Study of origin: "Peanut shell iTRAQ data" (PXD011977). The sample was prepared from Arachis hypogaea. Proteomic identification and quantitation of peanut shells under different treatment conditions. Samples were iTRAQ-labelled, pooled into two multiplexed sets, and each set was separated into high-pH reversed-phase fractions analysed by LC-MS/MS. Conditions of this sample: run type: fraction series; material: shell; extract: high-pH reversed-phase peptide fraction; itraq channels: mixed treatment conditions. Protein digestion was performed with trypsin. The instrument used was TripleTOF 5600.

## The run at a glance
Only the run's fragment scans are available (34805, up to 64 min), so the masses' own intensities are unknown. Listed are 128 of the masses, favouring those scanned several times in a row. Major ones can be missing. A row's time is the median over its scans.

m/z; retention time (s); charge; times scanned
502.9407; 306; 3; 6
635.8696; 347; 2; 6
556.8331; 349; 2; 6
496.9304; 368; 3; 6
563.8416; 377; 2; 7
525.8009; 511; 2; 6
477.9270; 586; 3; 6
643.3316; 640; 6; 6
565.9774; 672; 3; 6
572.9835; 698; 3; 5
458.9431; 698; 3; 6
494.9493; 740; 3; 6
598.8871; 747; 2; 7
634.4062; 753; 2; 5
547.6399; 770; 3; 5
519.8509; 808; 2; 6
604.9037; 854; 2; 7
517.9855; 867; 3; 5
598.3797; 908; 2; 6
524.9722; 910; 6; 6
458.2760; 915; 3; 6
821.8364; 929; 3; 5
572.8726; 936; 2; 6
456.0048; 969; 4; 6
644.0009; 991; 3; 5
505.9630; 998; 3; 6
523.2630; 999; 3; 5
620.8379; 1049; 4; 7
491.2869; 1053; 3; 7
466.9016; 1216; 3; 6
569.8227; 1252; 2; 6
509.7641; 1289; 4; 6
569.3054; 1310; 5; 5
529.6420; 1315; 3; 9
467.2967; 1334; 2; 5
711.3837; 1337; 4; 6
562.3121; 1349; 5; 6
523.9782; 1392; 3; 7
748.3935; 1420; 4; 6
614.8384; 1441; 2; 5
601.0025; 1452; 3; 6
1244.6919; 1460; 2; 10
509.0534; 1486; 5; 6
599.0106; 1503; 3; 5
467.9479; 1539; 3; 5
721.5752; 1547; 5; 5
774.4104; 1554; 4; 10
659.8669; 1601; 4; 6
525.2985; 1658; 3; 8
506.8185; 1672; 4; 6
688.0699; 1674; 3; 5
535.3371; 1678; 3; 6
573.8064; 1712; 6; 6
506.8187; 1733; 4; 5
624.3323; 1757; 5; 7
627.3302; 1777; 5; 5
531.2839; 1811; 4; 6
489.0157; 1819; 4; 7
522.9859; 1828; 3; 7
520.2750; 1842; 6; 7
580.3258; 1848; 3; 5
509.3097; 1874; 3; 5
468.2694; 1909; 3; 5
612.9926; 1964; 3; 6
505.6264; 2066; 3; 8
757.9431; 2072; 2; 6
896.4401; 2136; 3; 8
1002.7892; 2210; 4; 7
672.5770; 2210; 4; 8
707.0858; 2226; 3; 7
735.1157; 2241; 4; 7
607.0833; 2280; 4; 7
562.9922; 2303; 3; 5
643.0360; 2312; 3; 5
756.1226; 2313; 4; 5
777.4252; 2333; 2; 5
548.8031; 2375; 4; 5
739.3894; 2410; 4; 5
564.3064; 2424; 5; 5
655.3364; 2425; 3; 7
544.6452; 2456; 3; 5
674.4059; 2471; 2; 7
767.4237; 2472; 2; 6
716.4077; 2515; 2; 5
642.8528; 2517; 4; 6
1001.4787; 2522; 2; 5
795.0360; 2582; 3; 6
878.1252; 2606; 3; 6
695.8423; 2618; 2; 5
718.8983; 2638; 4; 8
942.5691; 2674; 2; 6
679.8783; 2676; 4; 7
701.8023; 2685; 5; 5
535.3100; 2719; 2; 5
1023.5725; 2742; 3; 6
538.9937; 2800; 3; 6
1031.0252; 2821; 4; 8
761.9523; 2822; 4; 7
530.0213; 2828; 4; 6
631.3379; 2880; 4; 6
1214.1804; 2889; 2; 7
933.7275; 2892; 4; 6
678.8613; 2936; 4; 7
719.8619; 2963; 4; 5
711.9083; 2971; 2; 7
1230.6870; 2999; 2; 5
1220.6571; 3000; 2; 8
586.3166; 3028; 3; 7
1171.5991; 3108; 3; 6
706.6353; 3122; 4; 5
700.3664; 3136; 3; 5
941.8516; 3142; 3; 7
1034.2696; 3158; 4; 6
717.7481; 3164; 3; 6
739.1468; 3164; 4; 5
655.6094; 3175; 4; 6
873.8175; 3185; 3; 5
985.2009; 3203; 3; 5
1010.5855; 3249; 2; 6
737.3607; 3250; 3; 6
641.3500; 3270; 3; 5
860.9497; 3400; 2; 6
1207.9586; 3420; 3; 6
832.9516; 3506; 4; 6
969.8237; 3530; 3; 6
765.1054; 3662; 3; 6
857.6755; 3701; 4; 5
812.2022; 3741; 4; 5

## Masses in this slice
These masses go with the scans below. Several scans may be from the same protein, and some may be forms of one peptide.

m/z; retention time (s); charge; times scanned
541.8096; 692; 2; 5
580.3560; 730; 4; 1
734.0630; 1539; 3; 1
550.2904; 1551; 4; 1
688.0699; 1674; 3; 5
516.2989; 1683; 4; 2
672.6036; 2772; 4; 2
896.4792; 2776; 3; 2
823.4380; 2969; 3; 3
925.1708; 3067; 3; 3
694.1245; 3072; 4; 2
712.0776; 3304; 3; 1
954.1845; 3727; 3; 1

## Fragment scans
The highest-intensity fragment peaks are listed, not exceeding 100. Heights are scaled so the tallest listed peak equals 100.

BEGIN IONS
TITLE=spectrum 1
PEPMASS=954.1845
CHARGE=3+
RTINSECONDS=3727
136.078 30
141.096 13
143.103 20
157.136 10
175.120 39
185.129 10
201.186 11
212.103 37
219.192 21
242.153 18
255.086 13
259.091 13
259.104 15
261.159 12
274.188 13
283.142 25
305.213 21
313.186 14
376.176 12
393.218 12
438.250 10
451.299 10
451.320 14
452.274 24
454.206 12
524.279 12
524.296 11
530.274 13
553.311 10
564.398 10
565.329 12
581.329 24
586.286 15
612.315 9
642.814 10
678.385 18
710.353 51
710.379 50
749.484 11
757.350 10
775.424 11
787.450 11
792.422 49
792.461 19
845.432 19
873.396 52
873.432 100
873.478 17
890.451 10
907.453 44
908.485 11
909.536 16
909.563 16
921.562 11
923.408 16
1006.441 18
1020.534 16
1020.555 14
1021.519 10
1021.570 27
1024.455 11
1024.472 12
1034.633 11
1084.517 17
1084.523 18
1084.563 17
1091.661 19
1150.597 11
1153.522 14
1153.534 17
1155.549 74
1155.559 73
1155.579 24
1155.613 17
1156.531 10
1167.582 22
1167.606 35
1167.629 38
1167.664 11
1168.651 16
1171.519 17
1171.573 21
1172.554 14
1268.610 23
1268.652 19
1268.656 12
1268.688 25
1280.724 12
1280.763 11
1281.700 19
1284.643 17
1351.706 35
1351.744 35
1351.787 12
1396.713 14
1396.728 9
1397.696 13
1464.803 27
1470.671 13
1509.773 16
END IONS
Fragment ions: y1+ = 175.12; y2+ = 274.19; y5+ = 678.39; y6+ = 792.42; y7+ = 907.45; y8+ = 1020.56; y9+ = 1167.61; y10+ = 1280.72; y11+ = 1351.74; y12+ = 1464.80; b1+ = 452.27; b2+ = 581.33; b3+ = 710.38; b4+ = 873.43; b6+ = 1084.52; b7+ = 1155.56; b8+ = 1268.65; b9+ = 1396.71; b10+ = 1509.77; y6-NH3+ = 775.42; y7-NH3+ = 890.45; y9-NH3+ = 1150.60; a4+ = 845.43; internal PNA = 283.14; internal ALQ = 313.19; imm. Y = 136.08; intact tag = 305.21
Best hit: [+304.2054]-FEEYPNALQIALFLDNLQYVR
P(correct): 0.99
Protein: 26S proteasome non-ATPase regulatory subunit 2 homolog (Ahy_A03g015199, A0A445E060)

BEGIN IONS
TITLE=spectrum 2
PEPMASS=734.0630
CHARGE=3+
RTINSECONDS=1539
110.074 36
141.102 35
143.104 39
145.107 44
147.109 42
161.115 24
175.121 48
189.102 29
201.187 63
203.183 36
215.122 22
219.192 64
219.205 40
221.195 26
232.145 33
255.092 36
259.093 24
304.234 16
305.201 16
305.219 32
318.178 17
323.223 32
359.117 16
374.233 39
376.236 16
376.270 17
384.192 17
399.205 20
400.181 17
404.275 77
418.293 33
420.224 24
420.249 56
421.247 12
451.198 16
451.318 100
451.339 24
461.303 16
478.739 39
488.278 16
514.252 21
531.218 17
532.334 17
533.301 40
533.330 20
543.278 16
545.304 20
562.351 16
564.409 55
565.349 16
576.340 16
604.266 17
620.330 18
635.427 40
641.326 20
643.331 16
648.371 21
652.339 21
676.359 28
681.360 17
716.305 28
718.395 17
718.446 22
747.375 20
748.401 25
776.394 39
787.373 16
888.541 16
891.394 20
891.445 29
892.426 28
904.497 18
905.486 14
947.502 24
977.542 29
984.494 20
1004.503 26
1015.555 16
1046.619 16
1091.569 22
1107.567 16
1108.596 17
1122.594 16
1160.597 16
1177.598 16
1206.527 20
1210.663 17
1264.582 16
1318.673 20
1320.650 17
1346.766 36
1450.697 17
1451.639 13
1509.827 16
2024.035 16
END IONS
Fragment ions: y1+ = 451.32; y2+ = 564.41; y3+ = 635.43; b1+ = 404.28; b2+ = 533.33; b4+ = 776.39; b5+ = 891.45; b6+ = 1004.50; b7+ = 1091.57; y6-NH3++ = 488.28; y7-H2O++ = 545.30
Best hit: [+304.2054]-VENEDLSDEDLALK[+304.2054] as its M+2 isotope
P(correct): 0.95
Protein: 26S proteasome non-ATPase regulatory subunit 2 homolog (Ahy_A03g015199, A0A445E060)

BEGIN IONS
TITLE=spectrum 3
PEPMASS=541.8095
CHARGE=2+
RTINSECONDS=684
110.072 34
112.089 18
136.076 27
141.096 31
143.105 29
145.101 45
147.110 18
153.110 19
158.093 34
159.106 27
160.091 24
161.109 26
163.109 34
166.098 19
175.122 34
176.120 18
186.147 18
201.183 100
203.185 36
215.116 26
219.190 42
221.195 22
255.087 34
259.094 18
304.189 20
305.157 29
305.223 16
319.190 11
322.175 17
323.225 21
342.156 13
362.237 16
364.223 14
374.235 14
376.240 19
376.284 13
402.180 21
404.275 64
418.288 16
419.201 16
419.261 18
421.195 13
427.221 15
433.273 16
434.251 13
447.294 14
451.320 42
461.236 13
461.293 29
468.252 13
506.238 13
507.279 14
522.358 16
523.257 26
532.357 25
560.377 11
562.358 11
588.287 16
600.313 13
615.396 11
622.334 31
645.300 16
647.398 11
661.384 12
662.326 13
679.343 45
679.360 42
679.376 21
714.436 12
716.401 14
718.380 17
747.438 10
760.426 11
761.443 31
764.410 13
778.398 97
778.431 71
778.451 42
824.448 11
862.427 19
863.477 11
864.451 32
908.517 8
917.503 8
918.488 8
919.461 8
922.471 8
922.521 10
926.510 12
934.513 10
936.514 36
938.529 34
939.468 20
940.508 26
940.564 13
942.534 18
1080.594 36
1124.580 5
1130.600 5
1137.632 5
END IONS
Fragment ions: y1+ = 175.12; y4+ = 523.26; y5+ = 622.33; y6+ = 679.36; b1+ = 404.28; b3+ = 560.38; b4+ = 647.40; b5+ = 761.44; b6+ = 908.52; y1-NH3+ = 158.09; y2-NH3+ = 305.16; y3-NH3+ = 419.20; y4-NH3+ = 506.24; y6-NH3+ = 662.33; a1+ = 376.28; imm. R-NH3 = 112.09
Best hit: [+304.2054]-VGVSNFR
P(correct): 0.98
Protein: Coatomer subunit gamma (Ahy_A03g016545, A0A445E3K4)

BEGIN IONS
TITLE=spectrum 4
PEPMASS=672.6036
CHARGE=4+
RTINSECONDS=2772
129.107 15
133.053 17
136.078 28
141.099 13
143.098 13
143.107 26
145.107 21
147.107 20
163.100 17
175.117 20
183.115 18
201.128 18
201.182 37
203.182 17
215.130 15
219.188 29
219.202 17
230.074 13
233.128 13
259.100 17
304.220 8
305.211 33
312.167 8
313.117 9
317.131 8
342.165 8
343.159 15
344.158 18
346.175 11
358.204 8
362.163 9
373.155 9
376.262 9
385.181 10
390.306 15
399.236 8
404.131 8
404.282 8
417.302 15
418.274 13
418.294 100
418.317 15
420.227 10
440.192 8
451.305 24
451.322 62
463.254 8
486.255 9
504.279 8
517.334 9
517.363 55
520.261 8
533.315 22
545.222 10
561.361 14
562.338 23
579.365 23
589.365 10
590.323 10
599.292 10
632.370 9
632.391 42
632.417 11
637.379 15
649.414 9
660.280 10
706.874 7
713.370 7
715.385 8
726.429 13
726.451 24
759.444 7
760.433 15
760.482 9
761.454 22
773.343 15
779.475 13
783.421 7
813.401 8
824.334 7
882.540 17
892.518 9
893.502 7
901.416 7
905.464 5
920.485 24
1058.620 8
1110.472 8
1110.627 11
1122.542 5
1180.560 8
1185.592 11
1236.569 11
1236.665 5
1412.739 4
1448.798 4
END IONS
Fragment ions: y1+ = 451.32; y2+ = 579.37; y3+ = 726.45; y5+ = 882.54; y7+ = 1110.63; y10++ = 726.43; b1+ = 418.29; b2+ = 517.36; b3+ = 632.39; b5+ = 920.49; b7+ = 1122.54; b9+ = 1236.57; a1+ = 390.31; internal VDQ = 343.16; intact tag = 305.21
Best hit: [+304.2054]-IVDQC[+57.0215]SN[+0.9840]GGLDLDIGVFQK[+304.2054]
P(correct): 0.90
Protein: Barwin domain-containing protein (Ahy_B06g081224, A0A444YKJ5)

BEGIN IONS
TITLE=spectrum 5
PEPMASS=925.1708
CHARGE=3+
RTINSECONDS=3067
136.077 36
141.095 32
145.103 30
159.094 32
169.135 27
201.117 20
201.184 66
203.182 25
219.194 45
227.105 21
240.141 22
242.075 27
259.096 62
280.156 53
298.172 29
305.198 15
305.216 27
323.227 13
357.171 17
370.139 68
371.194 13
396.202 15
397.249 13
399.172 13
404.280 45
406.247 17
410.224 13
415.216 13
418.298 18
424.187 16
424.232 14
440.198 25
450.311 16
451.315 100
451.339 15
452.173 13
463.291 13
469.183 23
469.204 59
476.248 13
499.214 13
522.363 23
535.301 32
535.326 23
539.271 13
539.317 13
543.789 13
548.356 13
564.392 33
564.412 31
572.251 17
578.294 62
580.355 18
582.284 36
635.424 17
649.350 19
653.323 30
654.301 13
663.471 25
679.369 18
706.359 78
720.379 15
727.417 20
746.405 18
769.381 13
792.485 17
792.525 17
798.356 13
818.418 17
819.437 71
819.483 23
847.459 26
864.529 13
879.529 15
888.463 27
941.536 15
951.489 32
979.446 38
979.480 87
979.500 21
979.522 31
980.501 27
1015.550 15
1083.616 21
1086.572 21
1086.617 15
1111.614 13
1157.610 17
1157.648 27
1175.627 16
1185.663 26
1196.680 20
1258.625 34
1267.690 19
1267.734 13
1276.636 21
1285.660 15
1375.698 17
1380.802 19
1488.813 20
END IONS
Fragment ions: y1+ = 451.32; y2+ = 564.41; y3+ = 663.47; y4+ = 792.53; y5+ = 879.53; y7+ = 1157.65; b4+ = 706.36; b5+ = 819.44; b6+ = 979.48; b9+ = 1276.64; b10+ = 1375.70; b11+ = 1488.81; y8-H2O+ = 1267.69; y18-H2O++ = 1175.63; b8-H2O+ = 1157.61; b9-H2O+ = 1258.63; a6+ = 951.49; internal PVT = 298.17; imm. Y = 136.08
Best hit: [+304.2054]-TGN[+0.9840]QIC[+57.0215]PVTVLQDYSEVIK[+304.2054]
P(correct): 0.75
Competing matches: [+304.2054]-TGNQ[+0.9840]IC[+57.0215]PVTVLQDYSEVIK[+304.2054], probability 0.20
Too few site-determining ions to place the modification firmly.
Protein: Uncharacterized protein (Ahy_A05g023774, A0A445D4G8)

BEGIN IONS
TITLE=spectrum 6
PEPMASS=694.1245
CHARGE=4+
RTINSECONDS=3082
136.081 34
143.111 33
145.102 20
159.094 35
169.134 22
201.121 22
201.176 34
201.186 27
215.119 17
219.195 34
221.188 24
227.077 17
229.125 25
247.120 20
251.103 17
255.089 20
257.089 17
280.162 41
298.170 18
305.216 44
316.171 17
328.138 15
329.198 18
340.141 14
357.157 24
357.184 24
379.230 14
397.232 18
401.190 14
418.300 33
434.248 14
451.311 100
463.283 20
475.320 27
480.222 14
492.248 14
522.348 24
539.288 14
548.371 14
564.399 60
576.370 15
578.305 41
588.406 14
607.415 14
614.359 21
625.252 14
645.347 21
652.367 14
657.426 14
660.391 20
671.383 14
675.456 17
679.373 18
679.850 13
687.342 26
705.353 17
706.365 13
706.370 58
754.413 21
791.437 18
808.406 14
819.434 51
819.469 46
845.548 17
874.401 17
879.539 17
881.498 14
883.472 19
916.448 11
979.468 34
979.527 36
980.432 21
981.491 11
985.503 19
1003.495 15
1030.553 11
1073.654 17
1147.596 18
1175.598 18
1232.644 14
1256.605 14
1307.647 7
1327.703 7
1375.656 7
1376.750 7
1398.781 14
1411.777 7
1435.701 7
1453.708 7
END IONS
Fragment ions: y1+ = 451.31; y2+ = 564.40; y5+ = 879.54; y9+ = 1398.78; b2+ = 463.28; b3+ = 578.31; b4+ = 706.37; b5+ = 819.43; b6+ = 979.47; b8+ = 1175.60; y11-NH3++ = 791.44; y17-NH3++ = 1147.60
Best hit: [+304.2054]-TGN[+0.9840]QIC[+57.0215]PVTVLQDYSEVIK[+304.2054]
P(correct): 0.98
Protein: Uncharacterized protein (Ahy_A05g023774, A0A445D4G8)

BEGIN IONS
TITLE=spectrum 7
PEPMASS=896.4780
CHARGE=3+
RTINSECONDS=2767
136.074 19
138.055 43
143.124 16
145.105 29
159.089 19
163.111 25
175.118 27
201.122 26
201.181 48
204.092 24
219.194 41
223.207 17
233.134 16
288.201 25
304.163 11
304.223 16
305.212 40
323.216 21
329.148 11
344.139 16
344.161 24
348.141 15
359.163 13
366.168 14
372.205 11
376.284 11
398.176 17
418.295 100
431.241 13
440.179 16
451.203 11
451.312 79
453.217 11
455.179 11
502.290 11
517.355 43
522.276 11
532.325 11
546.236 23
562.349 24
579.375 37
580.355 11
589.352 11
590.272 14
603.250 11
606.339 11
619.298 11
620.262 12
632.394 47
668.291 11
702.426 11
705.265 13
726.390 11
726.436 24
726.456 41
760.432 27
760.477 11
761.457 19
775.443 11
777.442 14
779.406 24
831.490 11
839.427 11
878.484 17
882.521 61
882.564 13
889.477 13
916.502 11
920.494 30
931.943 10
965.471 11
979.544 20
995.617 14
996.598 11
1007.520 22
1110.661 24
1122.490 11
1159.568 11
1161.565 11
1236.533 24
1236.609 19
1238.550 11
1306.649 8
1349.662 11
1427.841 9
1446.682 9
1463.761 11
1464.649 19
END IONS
The same neutral mass as scan 4, at another charge and at about the same time. The peaks in common include that scan's b1+, b2+, b3+, b5+, y1+, y2+, y3+ and y5+.
Fragment ions: y1+ = 451.31; y2+ = 579.38; y3+ = 726.44; y5+ = 882.52; y6+ = 995.62; y7+ = 1110.66; b1+ = 418.30; b2+ = 517.36; b3+ = 632.39; b5+ = 920.49; b6+ = 1007.52; b10+ = 1349.66; y2-NH3+ = 562.35; b8-H2O+ = 1161.57; b11-H2O+ = 1446.68; internal GVF = 304.16; intact tag = 305.21
Best hit: [+304.2054]-IVDQC[+57.0215]SN[+0.9840]GGLDLDIGVFQK[+304.2054]
P(correct): 0.85
Protein: Barwin domain-containing protein (Ahy_B06g081224, A0A444YKJ5)

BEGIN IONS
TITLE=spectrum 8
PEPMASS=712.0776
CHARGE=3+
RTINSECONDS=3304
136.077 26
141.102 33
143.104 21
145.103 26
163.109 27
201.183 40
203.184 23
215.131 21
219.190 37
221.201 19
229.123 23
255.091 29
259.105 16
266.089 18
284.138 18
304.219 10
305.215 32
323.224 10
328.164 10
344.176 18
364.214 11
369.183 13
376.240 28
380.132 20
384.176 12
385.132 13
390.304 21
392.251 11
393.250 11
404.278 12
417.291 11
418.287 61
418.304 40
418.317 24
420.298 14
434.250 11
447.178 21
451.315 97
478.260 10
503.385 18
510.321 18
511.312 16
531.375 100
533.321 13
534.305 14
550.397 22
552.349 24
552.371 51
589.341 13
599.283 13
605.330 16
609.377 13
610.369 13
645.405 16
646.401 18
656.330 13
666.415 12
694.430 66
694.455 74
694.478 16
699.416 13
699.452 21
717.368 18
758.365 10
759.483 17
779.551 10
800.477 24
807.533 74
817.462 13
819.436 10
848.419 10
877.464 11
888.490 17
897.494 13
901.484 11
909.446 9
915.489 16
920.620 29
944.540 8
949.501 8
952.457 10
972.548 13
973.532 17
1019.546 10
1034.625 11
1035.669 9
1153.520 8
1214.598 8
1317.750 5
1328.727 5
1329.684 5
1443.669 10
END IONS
Fragment ions: y1+ = 451.32; y2+ = 552.37; y3+ = 699.45; y4+ = 800.48; y6+ = 972.55; b1+ = 418.30; b2+ = 531.38; b3+ = 694.46; b4+ = 807.53; b5+ = 920.62; y5-H2O+ = 897.49; y6-NH3++ = 478.26; b9-NH3+ = 1317.75; a1+ = 390.30; a2+ = 503.39; imm. Y = 136.08; intact tag = 305.22
Best hit: [+304.2054]-LLYLLNQGDTFTK[+304.2054]
P(correct): 0.99
Protein: Coatomer subunit gamma (Ahy_A03g016545, A0A445E3K4)

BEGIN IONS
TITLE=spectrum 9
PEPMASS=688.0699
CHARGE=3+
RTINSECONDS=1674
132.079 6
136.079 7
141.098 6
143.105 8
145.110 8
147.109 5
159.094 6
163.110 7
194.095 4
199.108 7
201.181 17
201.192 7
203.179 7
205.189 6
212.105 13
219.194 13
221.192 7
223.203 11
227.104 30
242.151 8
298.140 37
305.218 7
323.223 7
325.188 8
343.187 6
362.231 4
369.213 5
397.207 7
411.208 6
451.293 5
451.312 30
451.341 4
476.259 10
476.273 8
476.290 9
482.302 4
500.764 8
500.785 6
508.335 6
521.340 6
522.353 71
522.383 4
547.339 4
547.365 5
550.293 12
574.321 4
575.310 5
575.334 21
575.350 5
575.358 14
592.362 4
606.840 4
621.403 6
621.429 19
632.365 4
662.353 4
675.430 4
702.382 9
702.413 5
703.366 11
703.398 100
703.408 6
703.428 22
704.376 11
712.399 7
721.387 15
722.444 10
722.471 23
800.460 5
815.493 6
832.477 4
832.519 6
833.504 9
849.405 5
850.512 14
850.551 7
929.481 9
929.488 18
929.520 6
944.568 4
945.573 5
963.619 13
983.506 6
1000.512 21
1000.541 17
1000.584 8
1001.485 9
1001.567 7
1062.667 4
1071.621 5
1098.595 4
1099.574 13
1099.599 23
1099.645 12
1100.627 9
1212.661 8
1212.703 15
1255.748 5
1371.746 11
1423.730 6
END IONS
Fragment ions: y1+ = 451.31; y2+ = 522.35; y3+ = 621.43; y4+ = 722.47; y6+ = 963.62; y6++ = 482.30; y7+ = 1062.67; b1+ = 362.23; b2+ = 476.27; b3+ = 575.35; b4+ = 703.41; b5+ = 800.46; b6+ = 929.49; b7+ = 1000.54; b8+ = 1099.60; b9+ = 1212.70; y5-H2O+ = 832.52; y5-NH3+ = 833.50; b7-NH3+ = 983.51; internal PEA = 298.14; internal VQP = 325.19; internal PEAV = 397.21
Best hit: [+304.2054]-GNVQPEAVLQTVAK[+304.2054]
P(correct): 0.99
Protein: HMA domain-containing protein (Ahy_B02g059710, A0A445AH09)

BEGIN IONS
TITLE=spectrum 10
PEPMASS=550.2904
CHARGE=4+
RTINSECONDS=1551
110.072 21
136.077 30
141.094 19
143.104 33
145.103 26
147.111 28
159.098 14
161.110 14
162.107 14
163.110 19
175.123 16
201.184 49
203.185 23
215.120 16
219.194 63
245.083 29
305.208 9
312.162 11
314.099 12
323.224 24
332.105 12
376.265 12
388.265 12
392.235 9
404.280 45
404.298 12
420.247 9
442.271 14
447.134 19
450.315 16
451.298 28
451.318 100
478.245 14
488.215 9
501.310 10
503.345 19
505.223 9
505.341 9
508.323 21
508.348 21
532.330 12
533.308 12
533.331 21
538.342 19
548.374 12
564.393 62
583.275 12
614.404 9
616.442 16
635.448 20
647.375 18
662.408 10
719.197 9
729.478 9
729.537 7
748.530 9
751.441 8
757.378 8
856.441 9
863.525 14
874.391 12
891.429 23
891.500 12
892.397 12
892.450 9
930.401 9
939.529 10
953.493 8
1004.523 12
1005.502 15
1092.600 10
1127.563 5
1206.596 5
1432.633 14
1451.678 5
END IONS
Fragment ions: y1+ = 451.32; y2+ = 564.39; y3+ = 635.45; y4+ = 748.53; b1+ = 404.28; b2+ = 533.33; b3+ = 647.38; b5+ = 891.43; b6+ = 1004.52; b8+ = 1206.60; b10-H2O+ = 1432.63; a2+ = 505.34
Best hit: [+304.2054]-VENEDLSDEDLALK[+304.2054]
P(correct): 0.99
Protein: 26S proteasome non-ATPase regulatory subunit 2 homolog (Ahy_A03g015199, A0A445E060)

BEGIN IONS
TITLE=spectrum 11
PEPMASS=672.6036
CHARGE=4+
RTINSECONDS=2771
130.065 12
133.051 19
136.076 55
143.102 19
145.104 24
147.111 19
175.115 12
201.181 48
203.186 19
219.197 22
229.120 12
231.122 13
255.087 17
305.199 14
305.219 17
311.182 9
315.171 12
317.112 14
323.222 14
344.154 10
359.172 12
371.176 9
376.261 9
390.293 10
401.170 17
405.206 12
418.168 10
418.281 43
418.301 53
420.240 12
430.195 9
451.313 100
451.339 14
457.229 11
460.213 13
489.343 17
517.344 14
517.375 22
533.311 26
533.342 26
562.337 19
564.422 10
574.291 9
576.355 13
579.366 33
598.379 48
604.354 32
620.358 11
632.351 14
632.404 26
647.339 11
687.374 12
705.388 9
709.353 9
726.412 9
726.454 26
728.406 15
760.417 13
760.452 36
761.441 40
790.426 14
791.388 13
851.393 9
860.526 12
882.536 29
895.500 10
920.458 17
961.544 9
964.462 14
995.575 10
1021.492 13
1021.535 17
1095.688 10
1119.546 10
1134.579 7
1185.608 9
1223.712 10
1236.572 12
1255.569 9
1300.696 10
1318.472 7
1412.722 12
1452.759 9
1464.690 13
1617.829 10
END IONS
Same precursor as scan 4 and at about the same time. Recurring here: scan 4's b2+, b3+, b9+, y1+, y2+, y3+, y5+ and y10++.
Fragment ions: y1+ = 451.31; y2+ = 579.37; y3+ = 726.45; y5+ = 882.54; y8+ = 1223.71; y10++ = 726.41; b1+ = 418.30; b2+ = 517.38; b3+ = 632.40; b4+ = 760.45; b9+ = 1236.57; b11+ = 1464.69; internal LDLD = 457.23
Best hit: [+304.2054]-IVDQC[+57.0215]SN[+0.9840]GGLDLDIGVFQK[+304.2054]
P(correct): 0.95
Protein: Barwin domain-containing protein (Ahy_B06g081224, A0A444YKJ5)

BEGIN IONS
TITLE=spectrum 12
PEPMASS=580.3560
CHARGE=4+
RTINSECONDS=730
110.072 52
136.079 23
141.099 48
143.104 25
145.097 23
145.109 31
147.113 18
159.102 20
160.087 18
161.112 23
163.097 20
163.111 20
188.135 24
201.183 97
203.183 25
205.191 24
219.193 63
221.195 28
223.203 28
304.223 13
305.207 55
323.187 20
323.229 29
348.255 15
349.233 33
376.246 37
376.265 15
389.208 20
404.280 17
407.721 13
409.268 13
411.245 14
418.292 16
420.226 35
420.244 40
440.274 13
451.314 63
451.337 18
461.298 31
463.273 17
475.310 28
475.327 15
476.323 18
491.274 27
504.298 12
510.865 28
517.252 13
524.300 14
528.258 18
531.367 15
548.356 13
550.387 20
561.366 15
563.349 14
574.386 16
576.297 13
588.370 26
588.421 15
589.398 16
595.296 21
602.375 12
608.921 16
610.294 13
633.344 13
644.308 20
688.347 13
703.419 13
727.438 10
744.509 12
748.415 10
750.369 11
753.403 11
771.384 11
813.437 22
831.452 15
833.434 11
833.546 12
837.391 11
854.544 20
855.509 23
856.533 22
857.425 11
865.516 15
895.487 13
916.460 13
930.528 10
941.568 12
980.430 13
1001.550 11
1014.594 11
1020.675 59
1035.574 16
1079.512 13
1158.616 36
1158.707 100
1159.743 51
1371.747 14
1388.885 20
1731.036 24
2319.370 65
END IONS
Fragment ions: y1+ = 451.31; y2+ = 588.37; y4+ = 831.45; y5+ = 930.53; y6+ = 1001.55; b1+ = 376.25; b2+ = 475.31; b4+ = 1020.68; b6++ = 608.92; b8+ = 1388.89; b11+ = 1731.04; y4-H2O+ = 813.44; y4-NH3++ = 407.72; a1+ = 348.26; imm. H = 110.07; intact tag = 305.21
Best hit: [+304.2054]-AVIK[+304.2054]PVTAVQDHK[+304.2054]
P(correct): 0.99
Protein: UspA domain-containing protein (Ahy_A03g014862, A0A445DYS8)

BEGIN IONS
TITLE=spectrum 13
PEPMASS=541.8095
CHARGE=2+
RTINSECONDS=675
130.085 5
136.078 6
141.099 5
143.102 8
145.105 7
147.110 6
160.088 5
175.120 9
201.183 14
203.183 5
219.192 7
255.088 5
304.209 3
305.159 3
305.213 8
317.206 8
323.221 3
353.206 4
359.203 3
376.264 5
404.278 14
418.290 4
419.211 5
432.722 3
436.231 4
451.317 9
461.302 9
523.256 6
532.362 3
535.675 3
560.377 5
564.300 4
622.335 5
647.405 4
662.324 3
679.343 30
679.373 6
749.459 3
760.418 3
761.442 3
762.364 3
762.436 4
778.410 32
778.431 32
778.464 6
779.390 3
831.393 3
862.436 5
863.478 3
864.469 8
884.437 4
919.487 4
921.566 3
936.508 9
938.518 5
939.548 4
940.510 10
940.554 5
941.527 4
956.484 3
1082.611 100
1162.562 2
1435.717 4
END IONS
The same precursor as scan 3 and at about the same time. Recurring here: scan 3's b1+, b3+, b4+, b5+, y1+, y4+ and y5+.
Fragment ions: y1+ = 175.12; y3+ = 436.23; y4+ = 523.26; y5+ = 622.34; y6+ = 679.34; b1+ = 404.28; b2+ = 461.30; b3+ = 560.38; b4+ = 647.41; b5+ = 761.44; y2-NH3+ = 305.16; y3-NH3+ = 419.21; y6-NH3+ = 662.32; intact tag = 305.21
Best hit: [+304.2054]-VGVSNFR
P(correct): 0.99
Protein: Coatomer subunit gamma (Ahy_A03g016545, A0A445E3K4)

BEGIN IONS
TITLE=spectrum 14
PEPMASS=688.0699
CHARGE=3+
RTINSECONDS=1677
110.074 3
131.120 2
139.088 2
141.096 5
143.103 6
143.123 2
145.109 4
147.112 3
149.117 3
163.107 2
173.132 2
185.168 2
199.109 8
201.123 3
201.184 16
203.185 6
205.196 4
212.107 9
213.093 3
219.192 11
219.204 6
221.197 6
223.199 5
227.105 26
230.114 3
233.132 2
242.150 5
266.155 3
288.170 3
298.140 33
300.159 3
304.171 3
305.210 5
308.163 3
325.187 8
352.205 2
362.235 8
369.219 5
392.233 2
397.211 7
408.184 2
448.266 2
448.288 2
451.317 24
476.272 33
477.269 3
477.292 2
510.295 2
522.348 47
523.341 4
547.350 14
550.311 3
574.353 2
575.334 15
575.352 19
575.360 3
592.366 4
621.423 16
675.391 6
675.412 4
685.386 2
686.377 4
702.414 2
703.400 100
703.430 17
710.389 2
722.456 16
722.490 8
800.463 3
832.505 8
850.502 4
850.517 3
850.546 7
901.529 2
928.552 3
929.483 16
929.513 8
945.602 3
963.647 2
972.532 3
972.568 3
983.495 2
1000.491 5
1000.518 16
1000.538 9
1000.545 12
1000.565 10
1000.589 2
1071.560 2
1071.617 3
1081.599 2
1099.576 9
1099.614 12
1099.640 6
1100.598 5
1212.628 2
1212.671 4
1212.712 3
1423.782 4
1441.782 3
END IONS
Same precursor as scan 9 and at about the same time. The peaks in common include that scan's b3+, b4+, b5+, b7+, b8+, y1+, y2+ and y3+.
Fragment ions: y1+ = 451.32; y2+ = 522.35; y3+ = 621.42; y5+ = 850.52; b1+ = 362.24; b2+ = 476.27; b3+ = 575.35; b4+ = 703.40; b5+ = 800.46; b6+ = 929.51; b7+ = 1000.54; b8+ = 1099.61; b9+ = 1212.67; b11+ = 1441.78; y5-H2O+ = 832.51; y6-H2O+ = 945.60; y7-NH3++ = 523.34; b4-H2O+ = 685.39; b4-NH3+ = 686.38; b7-NH3+ = 983.50; b8-H2O+ = 1081.60; b11-H2O+ = 1423.78; a2+ = 448.29; a3+ = 547.35; a4+ = 675.41; internal TV = 201.12; internal QT = 230.11; internal LQ = 242.15; internal PEA = 298.14; internal VQP = 325.19; internal PEAVL = 510.30; intact tag = 305.21
Best hit: [+304.2054]-GNVQPEAVLQTVAK[+304.2054]
P(correct): 0.99
Protein: HMA domain-containing protein (Ahy_B02g059710, A0A445AH09)

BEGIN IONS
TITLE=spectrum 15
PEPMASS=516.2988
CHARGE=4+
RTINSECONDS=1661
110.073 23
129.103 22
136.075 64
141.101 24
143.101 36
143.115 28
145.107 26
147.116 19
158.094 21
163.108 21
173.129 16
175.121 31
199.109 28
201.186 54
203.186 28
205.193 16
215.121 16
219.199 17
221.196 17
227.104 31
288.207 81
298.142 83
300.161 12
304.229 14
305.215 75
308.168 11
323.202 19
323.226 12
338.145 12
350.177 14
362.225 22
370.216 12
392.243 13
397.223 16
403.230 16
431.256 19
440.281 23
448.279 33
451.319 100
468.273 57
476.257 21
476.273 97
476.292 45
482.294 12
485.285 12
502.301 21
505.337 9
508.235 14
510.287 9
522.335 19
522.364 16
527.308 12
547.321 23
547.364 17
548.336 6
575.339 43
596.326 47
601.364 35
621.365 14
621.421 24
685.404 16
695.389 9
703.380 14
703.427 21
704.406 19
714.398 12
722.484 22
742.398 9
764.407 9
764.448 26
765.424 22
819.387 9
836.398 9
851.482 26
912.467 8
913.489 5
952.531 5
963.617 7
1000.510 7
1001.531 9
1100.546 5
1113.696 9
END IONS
Same neutral mass as scan 9, at another charge and at about the same time. The peaks in common include scan 9's b2+, b3+, y1+, y2+, y3+, y4+ and y6+.
Fragment ions: y1+ = 451.32; y2+ = 522.36; y3+ = 621.42; y4+ = 722.48; y6+ = 963.62; b2+ = 476.27; b3+ = 575.34; y2-NH3+ = 505.34; b4-H2O+ = 685.40; b6-NH3+ = 912.47; a2+ = 448.28; intact tag = 305.22
Best hit: [+304.2054]-GNVQPEAVLQTVAK[+304.2054]
P(correct): 0.98
Protein: HMA domain-containing protein (Ahy_B02g059710, A0A445AH09)

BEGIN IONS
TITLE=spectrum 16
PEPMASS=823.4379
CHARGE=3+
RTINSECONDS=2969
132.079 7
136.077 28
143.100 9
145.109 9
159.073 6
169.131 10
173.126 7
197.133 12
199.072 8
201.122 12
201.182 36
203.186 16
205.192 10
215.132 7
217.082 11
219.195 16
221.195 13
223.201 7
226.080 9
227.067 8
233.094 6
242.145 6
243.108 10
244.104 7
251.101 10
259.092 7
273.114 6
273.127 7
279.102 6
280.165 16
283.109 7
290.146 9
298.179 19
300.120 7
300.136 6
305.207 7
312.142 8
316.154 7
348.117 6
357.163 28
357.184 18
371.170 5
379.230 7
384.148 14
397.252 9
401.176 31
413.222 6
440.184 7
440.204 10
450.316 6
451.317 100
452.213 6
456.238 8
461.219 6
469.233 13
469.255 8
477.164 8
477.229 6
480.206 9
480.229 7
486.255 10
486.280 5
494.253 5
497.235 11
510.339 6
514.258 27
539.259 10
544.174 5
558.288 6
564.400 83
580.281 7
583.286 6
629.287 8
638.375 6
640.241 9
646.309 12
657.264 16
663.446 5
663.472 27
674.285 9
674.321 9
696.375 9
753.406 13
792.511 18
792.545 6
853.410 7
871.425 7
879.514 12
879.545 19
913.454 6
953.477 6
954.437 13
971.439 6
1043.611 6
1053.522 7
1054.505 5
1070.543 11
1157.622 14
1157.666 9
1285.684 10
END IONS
Relative to scan 6, the neutral mass is about 305.18 Da lighter. Shared peaks include that scan's y1+, y2+ and y5+. Shifted by that mass: scan 6's b5+ to 514.26, b6+ to 674.29.
Fragment ions: y1+ = 451.32; y2+ = 564.40; y3+ = 663.47; y4+ = 792.51; y5+ = 879.55; y7+ = 1157.62; y8+ = 1285.68; b3+ = 273.11; b4+ = 401.18; b5+ = 514.26; b6+ = 674.29; b10+ = 1070.54; b4-NH3+ = 384.15; b5-NH3+ = 497.24; b6-NH3+ = 657.26; b9-NH3+ = 954.44; b10-NH3+ = 1053.52; internal IC[+57.0215]P = 371.17; imm. Y = 136.08
Best hit: TGNQIC[+57.0215]PVTVLQDYSEVIK[+304.2054]
P(correct): 0.99
Protein: Uncharacterized protein (Ahy_A05g023774, A0A445D4G8)

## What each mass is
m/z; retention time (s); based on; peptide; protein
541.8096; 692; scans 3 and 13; [+304.2054]-VGVSNFR; Coatomer subunit gamma (A0A445E3K4)
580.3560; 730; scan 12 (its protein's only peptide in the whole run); [+304.2054]-AVIK[+304.2054]PVTAVQDHK[+304.2054]; UspA domain-containing protein (A0A445DYS8) (rests on one peptide)
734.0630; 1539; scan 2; [+304.2054]-VENEDLSDEDLALK[+304.2054] as its M+2 isotope; 26S proteasome non-ATPase regulatory subunit 2 homolog (A0A445E060)
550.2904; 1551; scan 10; [+304.2054]-VENEDLSDEDLALK[+304.2054]; 26S proteasome non-ATPase regulatory subunit 2 homolog (A0A445E060)
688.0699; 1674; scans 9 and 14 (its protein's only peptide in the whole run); [+304.2054]-GNVQPEAVLQTVAK[+304.2054]; HMA domain-containing protein (A0A445AH09) (rests on one peptide)
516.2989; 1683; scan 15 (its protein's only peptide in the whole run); [+304.2054]-GNVQPEAVLQTVAK[+304.2054]; HMA domain-containing protein (A0A445AH09) (rests on one peptide)
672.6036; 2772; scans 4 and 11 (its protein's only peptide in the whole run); [+304.2054]-IVDQC[+57.0215]SN[+0.9840]GGLDLDIGVFQK[+304.2054]; Barwin domain-containing protein (A0A444YKJ5) (rests on one peptide)
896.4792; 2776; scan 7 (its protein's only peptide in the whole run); [+304.2054]-IVDQC[+57.0215]SN[+0.9840]GGLDLDIGVFQK[+304.2054]; Barwin domain-containing protein (A0A444YKJ5) (rests on one peptide)
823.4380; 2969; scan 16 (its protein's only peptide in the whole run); TGNQIC[+57.0215]PVTVLQDYSEVIK[+304.2054]; Uncharacterized protein (A0A445D4G8) (rests on one peptide)
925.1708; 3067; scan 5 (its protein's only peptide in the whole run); [+304.2054]-TGN[+0.9840]QIC[+57.0215]PVTVLQDYSEVIK[+304.2054] (site uncertain); Uncharacterized protein (A0A445D4G8) (rests on one peptide)
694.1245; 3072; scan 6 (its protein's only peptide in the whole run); [+304.2054]-TGN[+0.9840]QIC[+57.0215]PVTVLQDYSEVIK[+304.2054]; Uncharacterized protein (A0A445D4G8) (rests on one peptide)
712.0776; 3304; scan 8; [+304.2054]-LLYLLNQGDTFTK[+304.2054]; Coatomer subunit gamma (A0A445E3K4)
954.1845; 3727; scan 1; [+304.2054]-FEEYPNALQIALFLDNLQYVR; 26S proteasome non-ATPase regulatory subunit 2 homolog (A0A445E060)

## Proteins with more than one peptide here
- Scans 1, 2 and 10: 2 peptides of 26S proteasome non-ATPase regulatory subunit 2 homolog (Ahy_A03g015199, A0A445E060). These scans cover residues 31-44 and 251-271 of its 889 residues.
- Scans 3, 8 and 13: 2 peptides of Coatomer subunit gamma (Ahy_A03g016545, A0A445E3K4). These scans cover residues 53-65 and 776-782 of its 1768 residues.